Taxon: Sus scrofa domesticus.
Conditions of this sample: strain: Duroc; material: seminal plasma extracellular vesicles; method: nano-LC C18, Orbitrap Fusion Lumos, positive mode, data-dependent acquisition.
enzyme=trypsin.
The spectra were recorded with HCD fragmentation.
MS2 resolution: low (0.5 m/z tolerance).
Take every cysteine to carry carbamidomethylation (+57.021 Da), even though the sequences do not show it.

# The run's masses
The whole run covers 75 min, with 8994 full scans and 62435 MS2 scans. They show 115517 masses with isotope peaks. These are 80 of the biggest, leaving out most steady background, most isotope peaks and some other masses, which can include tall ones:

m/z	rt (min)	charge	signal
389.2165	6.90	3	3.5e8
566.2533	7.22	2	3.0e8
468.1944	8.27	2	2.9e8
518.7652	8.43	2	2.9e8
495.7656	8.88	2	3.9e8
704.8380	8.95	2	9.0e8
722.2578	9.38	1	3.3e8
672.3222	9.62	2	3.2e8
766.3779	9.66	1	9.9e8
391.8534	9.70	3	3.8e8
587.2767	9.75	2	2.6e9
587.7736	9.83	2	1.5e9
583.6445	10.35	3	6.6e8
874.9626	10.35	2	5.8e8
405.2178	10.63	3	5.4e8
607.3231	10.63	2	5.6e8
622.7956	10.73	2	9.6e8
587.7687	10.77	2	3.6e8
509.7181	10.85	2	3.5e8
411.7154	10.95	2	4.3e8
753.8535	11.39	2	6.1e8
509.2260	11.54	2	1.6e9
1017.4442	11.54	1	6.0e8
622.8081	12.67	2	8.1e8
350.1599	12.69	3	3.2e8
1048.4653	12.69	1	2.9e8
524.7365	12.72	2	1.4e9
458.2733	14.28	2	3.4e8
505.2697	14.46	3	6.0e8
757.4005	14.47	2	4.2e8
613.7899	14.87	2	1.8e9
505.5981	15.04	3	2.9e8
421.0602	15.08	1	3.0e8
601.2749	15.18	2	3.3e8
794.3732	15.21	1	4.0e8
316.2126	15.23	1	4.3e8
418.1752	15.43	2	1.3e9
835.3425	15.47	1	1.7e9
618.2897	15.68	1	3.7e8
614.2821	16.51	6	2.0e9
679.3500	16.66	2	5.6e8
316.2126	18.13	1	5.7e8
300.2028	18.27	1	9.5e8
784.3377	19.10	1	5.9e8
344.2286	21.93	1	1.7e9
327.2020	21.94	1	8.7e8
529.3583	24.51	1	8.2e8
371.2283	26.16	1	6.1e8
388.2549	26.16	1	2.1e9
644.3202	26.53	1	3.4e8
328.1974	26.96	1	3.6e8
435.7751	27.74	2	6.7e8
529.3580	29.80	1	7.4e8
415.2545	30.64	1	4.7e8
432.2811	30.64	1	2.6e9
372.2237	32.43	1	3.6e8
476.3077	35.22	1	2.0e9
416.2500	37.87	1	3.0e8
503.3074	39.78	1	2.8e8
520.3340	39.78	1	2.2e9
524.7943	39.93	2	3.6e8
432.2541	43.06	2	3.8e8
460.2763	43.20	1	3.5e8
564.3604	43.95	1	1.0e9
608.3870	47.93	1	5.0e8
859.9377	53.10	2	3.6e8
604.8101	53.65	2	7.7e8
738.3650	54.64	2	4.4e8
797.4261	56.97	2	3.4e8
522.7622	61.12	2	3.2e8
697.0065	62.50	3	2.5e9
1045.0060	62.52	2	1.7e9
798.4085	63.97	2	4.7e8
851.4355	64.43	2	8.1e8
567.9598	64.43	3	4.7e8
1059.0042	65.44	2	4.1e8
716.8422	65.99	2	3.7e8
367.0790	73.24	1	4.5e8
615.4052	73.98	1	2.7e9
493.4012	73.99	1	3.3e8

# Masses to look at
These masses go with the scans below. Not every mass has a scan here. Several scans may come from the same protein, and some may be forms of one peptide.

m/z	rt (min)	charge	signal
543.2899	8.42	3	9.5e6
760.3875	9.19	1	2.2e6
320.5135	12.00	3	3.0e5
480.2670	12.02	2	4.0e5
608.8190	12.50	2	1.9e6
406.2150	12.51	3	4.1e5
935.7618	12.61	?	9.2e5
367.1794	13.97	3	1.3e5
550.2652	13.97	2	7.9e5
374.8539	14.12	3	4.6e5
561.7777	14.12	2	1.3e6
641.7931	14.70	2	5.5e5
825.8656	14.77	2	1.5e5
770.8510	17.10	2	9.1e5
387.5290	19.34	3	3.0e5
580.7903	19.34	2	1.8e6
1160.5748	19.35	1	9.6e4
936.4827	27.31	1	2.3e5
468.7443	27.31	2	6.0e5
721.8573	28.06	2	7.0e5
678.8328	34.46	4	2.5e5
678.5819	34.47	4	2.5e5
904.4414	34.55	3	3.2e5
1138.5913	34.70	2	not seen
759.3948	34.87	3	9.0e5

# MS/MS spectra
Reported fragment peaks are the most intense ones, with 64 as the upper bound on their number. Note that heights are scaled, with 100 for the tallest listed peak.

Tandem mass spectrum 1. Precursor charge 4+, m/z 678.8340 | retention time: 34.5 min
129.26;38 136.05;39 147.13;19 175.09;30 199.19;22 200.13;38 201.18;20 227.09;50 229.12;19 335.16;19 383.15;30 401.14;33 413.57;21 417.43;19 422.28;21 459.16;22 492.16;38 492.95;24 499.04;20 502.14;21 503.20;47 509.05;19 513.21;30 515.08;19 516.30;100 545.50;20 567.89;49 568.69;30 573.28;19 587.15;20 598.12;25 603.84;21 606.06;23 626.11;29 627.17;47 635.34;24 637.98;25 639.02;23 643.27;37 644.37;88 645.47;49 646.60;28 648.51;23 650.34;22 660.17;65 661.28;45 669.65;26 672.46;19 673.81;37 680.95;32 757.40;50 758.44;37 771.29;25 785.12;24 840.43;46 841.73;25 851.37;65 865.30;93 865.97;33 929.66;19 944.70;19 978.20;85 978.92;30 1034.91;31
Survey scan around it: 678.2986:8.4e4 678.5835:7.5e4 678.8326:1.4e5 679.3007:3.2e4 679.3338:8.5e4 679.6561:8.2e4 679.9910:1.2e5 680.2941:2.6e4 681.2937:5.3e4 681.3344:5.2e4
Best candidate: TGDRITYHCKEGFYPEIQGNVAR selected as M+1 (99%)
From: Sushi domain-containing protein (A0A8D0U0D7)
Peak labels:
m/z 175.09: y1
m/z 459.16: y4
m/z 516.30: y5
m/z 757.40: y7
m/z 865.30: b14++
m/z 978.20: b16++
m/z 229.12: y2-NH3
m/z 672.46: b11-H2O++
m/z 644.37: y6 or b6
m/z 1034.91: y17++ or b17++
m/z 136.05: Imm-Y

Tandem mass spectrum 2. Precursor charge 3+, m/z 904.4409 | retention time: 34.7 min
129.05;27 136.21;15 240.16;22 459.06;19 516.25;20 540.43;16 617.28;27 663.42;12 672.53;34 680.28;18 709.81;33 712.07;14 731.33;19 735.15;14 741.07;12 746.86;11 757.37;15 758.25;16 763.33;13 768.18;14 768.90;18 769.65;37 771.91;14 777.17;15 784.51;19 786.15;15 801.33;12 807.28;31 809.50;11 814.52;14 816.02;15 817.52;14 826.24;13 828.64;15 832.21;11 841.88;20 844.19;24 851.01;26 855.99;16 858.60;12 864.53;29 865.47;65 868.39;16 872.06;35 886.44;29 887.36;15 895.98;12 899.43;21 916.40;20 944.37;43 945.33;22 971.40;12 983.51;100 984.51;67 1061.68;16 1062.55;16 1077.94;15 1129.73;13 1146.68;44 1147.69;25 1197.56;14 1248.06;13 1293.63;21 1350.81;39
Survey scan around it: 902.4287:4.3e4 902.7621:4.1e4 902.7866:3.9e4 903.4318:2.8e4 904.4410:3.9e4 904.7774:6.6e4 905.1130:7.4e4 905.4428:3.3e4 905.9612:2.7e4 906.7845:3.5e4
Best candidate: TGDRITYHCKEGFYPEIQGNVAR (99%)
From: Sushi domain-containing protein (A0A8D0U0D7)
Peak labels:
m/z 516.25: y5
m/z 757.37: y7
m/z 886.44: y8
m/z 983.51: y9
m/z 1146.68: y10
m/z 1293.63: y11
m/z 1350.81: y12
m/z 807.28: b7
m/z 944.37: b8
m/z 617.28: b10++
m/z 709.81: b12++
m/z 868.39: y8-H2O
m/z 731.33: y13-H2O++
m/z 672.53: b11-H2O++
m/z 855.99: b14-H2O++
m/z 916.40: a8
m/z 887.36: y8 13C
m/z 945.33: b8 13C
m/z 984.51: y9 13C
m/z 1147.69: y10 13C

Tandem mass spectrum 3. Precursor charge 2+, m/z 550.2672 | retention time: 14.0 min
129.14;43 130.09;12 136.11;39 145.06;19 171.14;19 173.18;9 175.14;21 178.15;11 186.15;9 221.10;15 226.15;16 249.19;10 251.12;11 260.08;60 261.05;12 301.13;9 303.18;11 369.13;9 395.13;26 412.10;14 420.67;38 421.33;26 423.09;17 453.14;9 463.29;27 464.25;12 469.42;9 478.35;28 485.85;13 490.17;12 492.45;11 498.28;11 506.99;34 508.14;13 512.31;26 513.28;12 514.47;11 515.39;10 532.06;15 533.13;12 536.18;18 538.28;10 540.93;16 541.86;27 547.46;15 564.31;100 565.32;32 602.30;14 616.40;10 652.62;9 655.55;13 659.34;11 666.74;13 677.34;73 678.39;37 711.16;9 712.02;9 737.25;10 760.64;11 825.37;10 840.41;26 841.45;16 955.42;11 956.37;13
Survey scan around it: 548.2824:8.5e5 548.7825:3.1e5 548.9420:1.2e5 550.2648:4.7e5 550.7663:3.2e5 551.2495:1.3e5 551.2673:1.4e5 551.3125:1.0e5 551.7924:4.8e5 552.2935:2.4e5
Best candidate: SGDYLTCKR (99%)
From: Sushi domain-containing protein (A0A8D0U0D7)
Peak labels:
m/z 175.14: y1
m/z 303.18: y2
m/z 463.29: y3
m/z 564.31: y4
m/z 677.34: y5
m/z 840.41: y6
m/z 420.67: y6++
m/z 955.42: y7
m/z 478.35: y7++
m/z 506.99: y8++
m/z 145.06: b2
m/z 260.08: b3
m/z 423.09: b4
m/z 536.18: b5
m/z 659.34: y5-H2O
m/z 136.11: Imm-Y
m/z 565.32: y4 13C
m/z 678.39: y5 13C
m/z 841.45: y6 13C

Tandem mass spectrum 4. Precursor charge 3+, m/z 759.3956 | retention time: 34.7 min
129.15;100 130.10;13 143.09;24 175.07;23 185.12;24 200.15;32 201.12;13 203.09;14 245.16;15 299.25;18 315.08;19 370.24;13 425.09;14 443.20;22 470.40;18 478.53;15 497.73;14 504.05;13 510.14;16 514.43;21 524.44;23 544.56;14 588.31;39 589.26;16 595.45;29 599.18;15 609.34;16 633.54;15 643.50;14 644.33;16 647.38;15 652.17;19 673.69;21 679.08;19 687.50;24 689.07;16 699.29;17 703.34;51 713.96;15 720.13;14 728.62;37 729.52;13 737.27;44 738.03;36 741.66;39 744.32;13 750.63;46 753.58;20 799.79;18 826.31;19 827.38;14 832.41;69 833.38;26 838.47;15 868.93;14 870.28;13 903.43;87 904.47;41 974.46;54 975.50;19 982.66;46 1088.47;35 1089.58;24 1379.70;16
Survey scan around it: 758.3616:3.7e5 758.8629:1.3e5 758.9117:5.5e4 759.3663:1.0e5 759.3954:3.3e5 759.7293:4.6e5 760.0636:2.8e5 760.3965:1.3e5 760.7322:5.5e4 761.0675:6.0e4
Best candidate: (ac)-AAKGGTVKAASGFNAAEDAQTLR (99%)
From: Annexin A4 (ANXA4, P08132)
Peak labels:
m/z 175.07: y1
m/z 588.31: y5
m/z 703.34: y6
m/z 832.41: y7
m/z 903.43: y8
m/z 974.46: y9
m/z 1088.47: y10
m/z 1379.70: y13
m/z 982.66: y20++
m/z 185.12: b2
m/z 370.24: b4
m/z 826.31: b9
m/z 652.17: b14++
m/z 687.50: b15++
m/z 713.96: b16-H2O++
m/z 609.34: b7-H2O or y11-H2O++
m/z 753.58: prec-H2O+++
m/z 589.26: y5 13C
m/z 833.38: y7 13C
m/z 904.47: y8 13C
m/z 975.50: y9 13C
m/z 1089.58: y10 13C

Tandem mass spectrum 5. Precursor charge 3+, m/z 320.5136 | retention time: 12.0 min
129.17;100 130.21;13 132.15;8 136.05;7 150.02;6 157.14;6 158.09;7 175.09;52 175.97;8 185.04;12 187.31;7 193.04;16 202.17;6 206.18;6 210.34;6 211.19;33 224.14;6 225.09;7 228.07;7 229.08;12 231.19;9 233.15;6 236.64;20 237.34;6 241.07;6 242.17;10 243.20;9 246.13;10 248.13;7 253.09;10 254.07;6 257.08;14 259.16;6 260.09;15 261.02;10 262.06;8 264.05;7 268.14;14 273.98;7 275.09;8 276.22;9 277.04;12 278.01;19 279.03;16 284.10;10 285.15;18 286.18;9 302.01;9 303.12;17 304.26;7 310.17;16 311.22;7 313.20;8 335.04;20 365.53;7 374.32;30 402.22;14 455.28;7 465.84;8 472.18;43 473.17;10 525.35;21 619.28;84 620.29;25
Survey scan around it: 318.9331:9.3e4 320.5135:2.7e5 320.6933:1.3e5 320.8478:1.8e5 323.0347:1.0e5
Best candidate: VLKFHCR (99%)
From: Sushi domain-containing protein (A0A8D0U0D7)
Peak labels:
m/z 175.09: y1
m/z 335.04: y2
m/z 472.18: y3
m/z 619.28: y4
m/z 310.17: y4++
m/z 374.32: y5++
m/z 158.09: y1-NH3
m/z 473.17: y3 13C
m/z 620.29: y4 13C

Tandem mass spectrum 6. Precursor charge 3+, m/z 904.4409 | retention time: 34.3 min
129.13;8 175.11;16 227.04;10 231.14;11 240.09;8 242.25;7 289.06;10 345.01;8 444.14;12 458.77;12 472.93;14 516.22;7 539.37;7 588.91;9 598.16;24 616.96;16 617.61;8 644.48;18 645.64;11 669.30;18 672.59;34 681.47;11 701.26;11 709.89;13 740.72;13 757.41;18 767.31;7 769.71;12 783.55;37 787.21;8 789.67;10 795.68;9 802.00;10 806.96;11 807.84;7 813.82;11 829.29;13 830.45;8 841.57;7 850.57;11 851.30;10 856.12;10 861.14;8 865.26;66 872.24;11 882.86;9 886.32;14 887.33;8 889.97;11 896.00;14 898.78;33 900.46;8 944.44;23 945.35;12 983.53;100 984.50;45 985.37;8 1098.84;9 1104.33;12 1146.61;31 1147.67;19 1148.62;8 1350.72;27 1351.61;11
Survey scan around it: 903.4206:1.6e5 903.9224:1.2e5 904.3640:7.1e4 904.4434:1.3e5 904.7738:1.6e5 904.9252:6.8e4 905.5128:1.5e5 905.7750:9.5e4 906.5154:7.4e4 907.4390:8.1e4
Same precursor as scan 2 and at about the same time. Shared peaks include scan 2's b8, b10++, b12++, y5, y7, y9, y10 and y12.
Best candidate: TGDRITYHCKEGFYPEIQGNVAR (99%)
From: Sushi domain-containing protein (A0A8D0U0D7)
Peak labels:
m/z 175.11: y1
m/z 516.22: y5
m/z 757.41: y7
m/z 983.53: y9
m/z 1146.61: y10
m/z 1350.72: y12
m/z 740.72: y13++
m/z 944.44: b8
m/z 472.93: b8++
m/z 616.96: b10++
m/z 681.47: b11++
m/z 709.89: b12++
m/z 783.55: b13++
m/z 865.26: b14++
m/z 1098.84: b18++
m/z 672.59: b11-H2O++
m/z 856.12: b14-H2O++
m/z 644.48: y6 or b6
m/z 898.78: prec-H2O+++
m/z 945.35: b8 13C
m/z 984.50: y9 13C
m/z 1147.67: y10 13C
m/z 1351.61: y12 13C

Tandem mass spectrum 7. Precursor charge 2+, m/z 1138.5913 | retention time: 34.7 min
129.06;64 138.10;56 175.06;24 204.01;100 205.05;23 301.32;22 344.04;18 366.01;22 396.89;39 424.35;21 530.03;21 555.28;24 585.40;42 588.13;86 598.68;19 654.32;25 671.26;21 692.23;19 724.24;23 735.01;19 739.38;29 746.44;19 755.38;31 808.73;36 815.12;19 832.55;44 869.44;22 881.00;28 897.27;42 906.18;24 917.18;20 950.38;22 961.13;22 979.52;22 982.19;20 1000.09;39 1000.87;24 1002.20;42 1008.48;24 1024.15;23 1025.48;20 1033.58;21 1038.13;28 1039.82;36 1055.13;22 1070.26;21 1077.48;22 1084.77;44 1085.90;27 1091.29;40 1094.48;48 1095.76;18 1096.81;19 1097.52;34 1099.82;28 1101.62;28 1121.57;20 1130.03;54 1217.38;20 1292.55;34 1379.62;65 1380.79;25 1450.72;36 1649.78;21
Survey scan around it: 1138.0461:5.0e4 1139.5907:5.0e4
Same neutral mass as scan 4, at another charge and at about the same time. The peaks in common include that scan's y1, y5, y7 and y13.
Best candidate: (ac)-AAKGGTVKAASGFNAAEDAQTLR (65%) / AAKGGTVK(ac)AASGFNAAEDAQTLR (20%) / none of these (15%)
Same sequence; the site is what is uncertain.
From: Annexin A4 (ANXA4, P08132)
Peak labels for the first candidate:
m/z 175.06: y1
m/z 588.13: y5
m/z 832.55: y7
m/z 1292.55: y12
m/z 1379.62: y13
m/z 1450.72: y14
m/z 1649.78: y16
m/z 755.38: b8
m/z 897.27: b10
m/z 869.44: a10
m/z 1380.79: y13 13C

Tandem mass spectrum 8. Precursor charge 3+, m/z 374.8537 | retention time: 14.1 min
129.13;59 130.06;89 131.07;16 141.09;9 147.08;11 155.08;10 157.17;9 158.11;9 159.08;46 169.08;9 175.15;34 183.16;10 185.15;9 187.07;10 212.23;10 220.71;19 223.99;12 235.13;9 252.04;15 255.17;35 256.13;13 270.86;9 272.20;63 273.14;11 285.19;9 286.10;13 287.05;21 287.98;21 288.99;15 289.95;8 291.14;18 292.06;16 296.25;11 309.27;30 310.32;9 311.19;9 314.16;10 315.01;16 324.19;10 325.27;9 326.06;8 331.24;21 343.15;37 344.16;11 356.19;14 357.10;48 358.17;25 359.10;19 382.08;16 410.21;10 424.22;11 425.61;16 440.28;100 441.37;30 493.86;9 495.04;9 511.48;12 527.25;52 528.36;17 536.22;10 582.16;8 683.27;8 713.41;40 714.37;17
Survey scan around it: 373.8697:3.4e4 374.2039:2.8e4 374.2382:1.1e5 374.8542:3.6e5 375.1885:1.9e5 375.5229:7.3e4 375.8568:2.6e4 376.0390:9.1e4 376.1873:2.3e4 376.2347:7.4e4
Best candidate: TGNHWSPAPR (99%)
From: Sushi domain-containing protein (A0A8D0U0D7)
Peak labels:
m/z 175.15: y1
m/z 272.20: y2
m/z 343.15: y3
m/z 440.28: y4
m/z 527.25: y5
m/z 713.41: y6
m/z 357.10: y6++
m/z 511.48: y9++
m/z 410.21: b4
m/z 683.27: b6
m/z 157.17: y1-H2O
m/z 141.09: b2-H2O
m/z 441.37: y4 13C
m/z 528.36: y5 13C
m/z 714.37: y6 13C

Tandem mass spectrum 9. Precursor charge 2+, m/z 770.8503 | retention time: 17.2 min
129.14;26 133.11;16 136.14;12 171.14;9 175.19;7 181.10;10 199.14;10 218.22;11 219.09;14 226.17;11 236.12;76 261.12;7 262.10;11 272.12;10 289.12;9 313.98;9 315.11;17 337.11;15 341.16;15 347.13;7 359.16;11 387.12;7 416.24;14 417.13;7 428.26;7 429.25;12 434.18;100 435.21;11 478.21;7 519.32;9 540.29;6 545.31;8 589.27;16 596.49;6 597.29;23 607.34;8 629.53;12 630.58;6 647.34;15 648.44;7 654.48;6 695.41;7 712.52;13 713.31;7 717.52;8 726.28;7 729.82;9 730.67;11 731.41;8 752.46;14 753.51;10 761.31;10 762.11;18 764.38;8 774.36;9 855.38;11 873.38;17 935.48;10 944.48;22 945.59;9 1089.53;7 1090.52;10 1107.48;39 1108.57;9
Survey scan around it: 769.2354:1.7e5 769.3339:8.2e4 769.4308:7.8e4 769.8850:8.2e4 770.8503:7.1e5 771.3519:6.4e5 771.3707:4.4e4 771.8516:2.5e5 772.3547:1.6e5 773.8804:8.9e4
Best candidate: ATCQQGKVAYPTCG (99%)
From: Sushi domain-containing protein (A0A8D0U0D7)
Peak labels:
m/z 236.12: y2
m/z 337.11: y3
m/z 434.18: y4
m/z 597.29: y5
m/z 589.27: b5
m/z 774.36: b7
m/z 873.38: b8
m/z 944.48: b9
m/z 1107.48: b10
m/z 219.09: y2-NH3
m/z 935.48: y9-NH3
m/z 315.11: b3-H2O
m/z 855.38: b8-H2O
m/z 1089.53: b10-H2O
m/z 1090.52: b10-NH3
m/z 762.11: prec-H2O++
m/z 136.14: Imm-Y
m/z 435.21: y4 13C
m/z 945.59: b9 13C
m/z 1108.57: b10 13C

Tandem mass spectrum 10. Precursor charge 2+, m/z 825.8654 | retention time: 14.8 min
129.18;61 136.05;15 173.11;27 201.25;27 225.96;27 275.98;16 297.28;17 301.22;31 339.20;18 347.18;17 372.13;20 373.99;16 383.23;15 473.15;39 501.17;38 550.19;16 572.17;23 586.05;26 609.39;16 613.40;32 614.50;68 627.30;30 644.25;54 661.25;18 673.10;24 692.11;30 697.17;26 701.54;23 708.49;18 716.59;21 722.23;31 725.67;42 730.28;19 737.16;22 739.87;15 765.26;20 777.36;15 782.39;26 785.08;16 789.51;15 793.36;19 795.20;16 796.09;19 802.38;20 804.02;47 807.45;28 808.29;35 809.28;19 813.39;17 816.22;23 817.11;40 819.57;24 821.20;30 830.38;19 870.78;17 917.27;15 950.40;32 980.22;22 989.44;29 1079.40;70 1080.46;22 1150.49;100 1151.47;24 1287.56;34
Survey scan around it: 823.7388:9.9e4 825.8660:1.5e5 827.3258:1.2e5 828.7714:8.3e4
Best candidate: TVYHAEEVQCDGRS (99%)
From: Cysteine and glycine-rich protein 2 (A0A8D1VNL0)
Peak labels:
m/z 722.23: y6
m/z 821.20: y7
m/z 950.40: y8
m/z 1079.40: y9
m/z 1150.49: y10
m/z 1287.56: y11
m/z 644.25: y11++
m/z 725.67: y12++
m/z 201.25: b2
m/z 501.17: b4
m/z 572.17: b5
m/z 830.38: b7
m/z 609.39: b10++
m/z 173.11: a2
m/z 802.38: a7
m/z 817.11: prec-H2O++
m/z 136.05: Imm-Y
m/z 1080.46: y9 13C
m/z 1151.47: y10 13C

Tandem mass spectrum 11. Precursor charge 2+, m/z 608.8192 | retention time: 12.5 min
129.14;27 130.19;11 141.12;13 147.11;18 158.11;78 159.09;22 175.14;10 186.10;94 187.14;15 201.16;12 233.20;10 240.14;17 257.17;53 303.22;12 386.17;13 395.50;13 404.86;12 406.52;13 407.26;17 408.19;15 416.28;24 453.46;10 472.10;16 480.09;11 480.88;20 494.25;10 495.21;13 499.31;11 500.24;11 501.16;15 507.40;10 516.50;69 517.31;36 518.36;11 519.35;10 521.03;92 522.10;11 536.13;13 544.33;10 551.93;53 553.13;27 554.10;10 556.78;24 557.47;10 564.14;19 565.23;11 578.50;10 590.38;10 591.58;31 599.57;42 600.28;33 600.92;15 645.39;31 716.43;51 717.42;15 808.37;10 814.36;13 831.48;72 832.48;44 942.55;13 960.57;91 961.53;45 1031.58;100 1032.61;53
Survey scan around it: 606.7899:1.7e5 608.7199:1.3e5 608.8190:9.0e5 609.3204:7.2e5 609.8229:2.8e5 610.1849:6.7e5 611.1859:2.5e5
Best candidate: NAAEDAQTLRK (99%)
From: Annexin A4 (ANXA4, P08132)
Peak labels:
m/z 147.11: y1
m/z 303.22: y2
m/z 416.28: y3
m/z 645.39: y5
m/z 716.43: y6
m/z 831.48: y7
m/z 960.57: y8
m/z 480.88: y8++
m/z 1031.58: y9
m/z 516.50: y9++
m/z 551.93: y10++
m/z 186.10: b2
m/z 257.17: b3
m/z 386.17: b4
m/z 501.16: b5
m/z 129.14: y1-H2O
m/z 499.31: y4-H2O
m/z 942.55: y8-H2O
m/z 240.14: b3-NH3
m/z 158.11: a2
m/z 599.57: prec-H2O++
m/z 717.42: y6 13C
m/z 832.48: y7 13C
m/z 961.53: y8 13C
m/z 1032.61: y9 13C

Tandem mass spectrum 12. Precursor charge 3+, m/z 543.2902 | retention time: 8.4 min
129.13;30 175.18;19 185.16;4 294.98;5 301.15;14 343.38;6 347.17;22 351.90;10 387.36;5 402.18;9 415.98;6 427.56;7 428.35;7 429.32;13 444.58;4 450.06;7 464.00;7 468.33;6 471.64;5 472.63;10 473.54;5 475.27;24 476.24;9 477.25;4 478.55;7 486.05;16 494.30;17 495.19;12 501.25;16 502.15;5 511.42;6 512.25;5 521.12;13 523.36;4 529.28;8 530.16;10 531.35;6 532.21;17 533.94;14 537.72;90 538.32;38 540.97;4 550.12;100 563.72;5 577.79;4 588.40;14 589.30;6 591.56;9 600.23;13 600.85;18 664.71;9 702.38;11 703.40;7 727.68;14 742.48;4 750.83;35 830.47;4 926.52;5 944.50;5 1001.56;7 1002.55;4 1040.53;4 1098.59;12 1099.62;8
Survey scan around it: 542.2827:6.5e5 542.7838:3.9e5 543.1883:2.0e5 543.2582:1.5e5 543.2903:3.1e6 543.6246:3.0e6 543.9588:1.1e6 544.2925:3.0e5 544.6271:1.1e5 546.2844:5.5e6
Best candidate: unknown

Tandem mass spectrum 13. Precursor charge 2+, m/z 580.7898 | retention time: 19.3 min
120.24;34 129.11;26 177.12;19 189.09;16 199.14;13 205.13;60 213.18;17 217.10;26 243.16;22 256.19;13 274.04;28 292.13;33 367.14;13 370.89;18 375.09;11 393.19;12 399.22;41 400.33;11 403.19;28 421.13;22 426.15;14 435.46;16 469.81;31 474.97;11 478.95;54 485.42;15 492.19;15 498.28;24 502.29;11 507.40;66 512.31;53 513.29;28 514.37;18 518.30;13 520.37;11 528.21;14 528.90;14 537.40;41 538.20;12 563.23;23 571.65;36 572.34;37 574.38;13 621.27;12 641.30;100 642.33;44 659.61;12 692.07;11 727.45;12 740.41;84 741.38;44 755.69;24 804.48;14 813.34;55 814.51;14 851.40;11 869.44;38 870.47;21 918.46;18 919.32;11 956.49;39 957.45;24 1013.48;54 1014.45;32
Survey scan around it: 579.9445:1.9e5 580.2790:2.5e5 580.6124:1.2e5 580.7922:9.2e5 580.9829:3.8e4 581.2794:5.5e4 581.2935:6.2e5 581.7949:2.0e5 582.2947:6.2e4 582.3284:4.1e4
Best candidate: FGSEVELRHS (99%)
From: Angiotensin-converting enzyme (ACE, F1RRW5)
Peak labels:
m/z 243.16: y2
m/z 399.22: y3
m/z 512.31: y4
m/z 641.30: y5
m/z 740.41: y6
m/z 370.89: y6++
m/z 869.44: y7
m/z 435.46: y7++
m/z 956.49: y8
m/z 478.95: y8++
m/z 1013.48: y9
m/z 507.40: y9++
m/z 205.13: b2
m/z 292.13: b3
m/z 421.13: b4
m/z 520.37: b5
m/z 918.46: b8
m/z 851.40: y7-H2O
m/z 274.04: b3-H2O
m/z 403.19: b4-H2O
m/z 502.29: b5-H2O
m/z 177.12: a2
m/z 393.19: a4
m/z 621.27: a6
m/z 571.65: prec-H2O++
m/z 400.33: y3 13C
m/z 642.33: y5 13C
m/z 741.38: y6 13C
m/z 870.47: y7 13C
m/z 919.32: b8 13C
m/z 957.45: y8 13C
m/z 1014.45: y9 13C

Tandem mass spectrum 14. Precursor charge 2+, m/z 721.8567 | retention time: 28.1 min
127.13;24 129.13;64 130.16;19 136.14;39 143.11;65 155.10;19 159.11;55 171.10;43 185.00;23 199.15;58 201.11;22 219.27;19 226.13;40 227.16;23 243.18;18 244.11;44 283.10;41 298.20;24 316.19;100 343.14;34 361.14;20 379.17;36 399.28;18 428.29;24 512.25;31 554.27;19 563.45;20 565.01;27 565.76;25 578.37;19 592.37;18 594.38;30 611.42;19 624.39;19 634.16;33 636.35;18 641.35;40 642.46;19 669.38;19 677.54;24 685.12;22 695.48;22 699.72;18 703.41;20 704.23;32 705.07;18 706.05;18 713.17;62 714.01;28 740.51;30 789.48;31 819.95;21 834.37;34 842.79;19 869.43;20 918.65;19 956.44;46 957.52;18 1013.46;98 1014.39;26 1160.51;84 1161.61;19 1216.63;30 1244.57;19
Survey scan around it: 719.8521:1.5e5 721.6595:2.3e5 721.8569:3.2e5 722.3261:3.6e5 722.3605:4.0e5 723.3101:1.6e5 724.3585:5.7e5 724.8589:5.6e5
Relative to scan 13, this peptide measures about 282.13 Da heavier. The peaks in common include scan 13's y2, y3, y4, y5, y6, y7, y8 and y9. Moved by the same mass: that scan's b4 to 703.41 (b7 here).
Best candidate: GPQFGSEVELRHS (99%)
From: Angiotensin-converting enzyme (ACE, F1RRW5)
Peak labels:
m/z 243.18: y2
m/z 399.28: y3
m/z 512.25: y4
m/z 641.35: y5
m/z 740.51: y6
m/z 869.43: y7
m/z 956.44: y8
m/z 1013.46: y9
m/z 1160.51: y10
m/z 155.10: b2
m/z 283.10: b3
m/z 703.41: b7
m/z 669.38: b12++
m/z 127.13: a2
m/z 713.17: prec-H2O++
m/z 642.46: y5 13C
m/z 957.52: y8 13C
m/z 1014.39: y9 13C
m/z 1161.61: y10 13C

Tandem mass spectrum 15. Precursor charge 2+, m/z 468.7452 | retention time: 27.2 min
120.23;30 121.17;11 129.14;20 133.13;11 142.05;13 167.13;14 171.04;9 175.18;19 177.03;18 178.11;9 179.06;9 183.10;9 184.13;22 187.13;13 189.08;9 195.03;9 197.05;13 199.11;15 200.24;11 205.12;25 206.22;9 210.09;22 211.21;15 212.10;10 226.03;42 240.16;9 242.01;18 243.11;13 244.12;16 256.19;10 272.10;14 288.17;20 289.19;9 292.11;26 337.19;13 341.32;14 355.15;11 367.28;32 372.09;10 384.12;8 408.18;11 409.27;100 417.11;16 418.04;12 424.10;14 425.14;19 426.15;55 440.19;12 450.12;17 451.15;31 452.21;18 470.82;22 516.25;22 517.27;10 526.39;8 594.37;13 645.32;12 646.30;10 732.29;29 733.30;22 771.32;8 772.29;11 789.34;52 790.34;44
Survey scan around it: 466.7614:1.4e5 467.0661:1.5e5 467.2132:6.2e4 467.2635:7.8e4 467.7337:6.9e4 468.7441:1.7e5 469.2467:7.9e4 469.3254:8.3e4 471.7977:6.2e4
Compared with scan 13, the neutral mass is about 224.09 Da lighter. Shared peaks include scan 13's b2 and b3. Shifted by that mass: that scan's y3 to 175.18 (y1 here), y4 to 288.17 (y2 here), y5 to 417.11 (y3 here), y6 to 516.25 (y4 here), y7 to 645.32 (y5 here).
Best candidate: FGSEVELR (99%)
From: Angiotensin-converting enzyme (ACE, F1RRW5)
Peak labels:
m/z 175.18: y1
m/z 288.17: y2
m/z 417.11: y3
m/z 516.25: y4
m/z 645.32: y5
m/z 732.29: y6
m/z 789.34: y7
m/z 205.12: b2
m/z 292.11: b3
m/z 771.32: y7-H2O
m/z 772.29: y7-NH3
m/z 187.13: b2-H2O
m/z 177.03: a2

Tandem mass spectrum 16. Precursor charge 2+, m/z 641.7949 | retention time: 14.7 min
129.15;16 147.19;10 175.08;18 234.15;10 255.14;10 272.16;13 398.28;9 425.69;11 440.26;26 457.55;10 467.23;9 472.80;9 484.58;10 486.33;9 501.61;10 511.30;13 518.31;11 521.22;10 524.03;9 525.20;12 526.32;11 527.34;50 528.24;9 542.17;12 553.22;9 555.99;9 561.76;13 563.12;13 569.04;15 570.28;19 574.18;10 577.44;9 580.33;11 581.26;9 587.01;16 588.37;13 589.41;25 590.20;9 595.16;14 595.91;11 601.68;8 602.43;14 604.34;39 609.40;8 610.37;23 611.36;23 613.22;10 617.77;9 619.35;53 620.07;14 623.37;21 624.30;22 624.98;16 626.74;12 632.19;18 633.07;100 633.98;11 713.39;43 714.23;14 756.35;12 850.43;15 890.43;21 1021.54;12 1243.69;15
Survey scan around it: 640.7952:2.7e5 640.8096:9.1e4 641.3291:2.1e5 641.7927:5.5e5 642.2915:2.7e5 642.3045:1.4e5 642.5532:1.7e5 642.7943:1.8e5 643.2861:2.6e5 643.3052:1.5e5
Against scan 8, the neutral mass is about 160.04 Da heavier. Recurring here: that scan's y1, y2, y4, y5, y6 and y9++. Moved by the same mass: that scan's b4 to 570.28 (b5 here).
Best candidate: CTGNHWSPAPR (99%)
From: Sushi domain-containing protein (A0A8D0U0D7)
Peak labels:
m/z 175.08: y1
m/z 272.16: y2
m/z 440.26: y4
m/z 527.34: y5
m/z 713.39: y6
m/z 850.43: y7
m/z 425.69: y7++
m/z 1021.54: y9
m/z 511.30: y9++
m/z 561.76: y10++
m/z 570.28: b5
m/z 756.35: b6
m/z 553.22: b5-NH3
m/z 234.15: a2
m/z 255.14: y2-NH3 or y5-H2O++
m/z 633.07: prec-H2O++
m/z 528.24: y5 13C
m/z 714.23: y6 13C

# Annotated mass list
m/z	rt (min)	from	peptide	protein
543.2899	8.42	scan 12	unassigned	-
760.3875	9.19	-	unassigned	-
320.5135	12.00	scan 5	VLKFHCR	Sushi domain-containing protein (A0A8D0U0D7)
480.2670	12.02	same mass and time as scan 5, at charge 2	VLKFHCR	Sushi domain-containing protein (A0A8D0U0D7)
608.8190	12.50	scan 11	NAAEDAQTLRK	ANXA4
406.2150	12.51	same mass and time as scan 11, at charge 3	NAAEDAQTLRK	ANXA4
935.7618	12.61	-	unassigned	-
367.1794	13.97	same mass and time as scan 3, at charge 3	SGDYLTCKR	Sushi domain-containing protein (A0A8D0U0D7)
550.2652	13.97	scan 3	SGDYLTCKR	Sushi domain-containing protein (A0A8D0U0D7)
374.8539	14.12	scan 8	TGNHWSPAPR	Sushi domain-containing protein (A0A8D0U0D7)
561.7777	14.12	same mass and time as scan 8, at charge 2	TGNHWSPAPR	Sushi domain-containing protein (A0A8D0U0D7)
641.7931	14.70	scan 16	CTGNHWSPAPR	Sushi domain-containing protein (A0A8D0U0D7)
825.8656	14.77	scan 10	TVYHAEEVQCDGRS	Cysteine and glycine-rich protein 2 (A0A8D1VNL0)
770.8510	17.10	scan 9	ATCQQGKVAYPTCG	Sushi domain-containing protein (A0A8D0U0D7)
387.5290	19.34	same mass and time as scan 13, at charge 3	FGSEVELRHS	ACE
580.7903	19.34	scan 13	FGSEVELRHS	ACE
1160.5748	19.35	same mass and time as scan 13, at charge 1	FGSEVELRHS	ACE
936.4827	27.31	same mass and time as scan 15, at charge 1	FGSEVELR	ACE
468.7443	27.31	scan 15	FGSEVELR	ACE
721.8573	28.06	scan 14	GPQFGSEVELRHS	ACE
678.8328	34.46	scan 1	TGDRITYHCKEGFYPEIQGNVAR selected as M+1	Sushi domain-containing protein (A0A8D0U0D7)
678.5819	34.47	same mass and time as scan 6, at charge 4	TGDRITYHCKEGFYPEIQGNVAR	Sushi domain-containing protein (A0A8D0U0D7)
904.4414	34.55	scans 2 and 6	TGDRITYHCKEGFYPEIQGNVAR	Sushi domain-containing protein (A0A8D0U0D7)
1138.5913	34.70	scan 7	(ac)-AAKGGTVKAASGFNAAEDAQTLR (site uncertain)	ANXA4
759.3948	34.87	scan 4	(ac)-AAKGGTVKAASGFNAAEDAQTLR	ANXA4

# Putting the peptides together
- Scans 1, 2, 3, 5, 6, 8, 9 and 16: 6 peptides of Sushi domain-containing protein (A0A8D0U0D7). These scans cover residues 293-326, 373-381, 597-603 and 1228-1241 of its 1241 residues.
- Scans 4, 7 and 11: 2 peptides of Annexin A4 (ANXA4, P08132). These scans cover residues 2-25 of its 319 residues.
- Scans 13, 14 and 15: 3 peptides of Angiotensin-converting enzyme (ACE, F1RRW5). These scans cover residues 1297-1309 of its 1309 residues.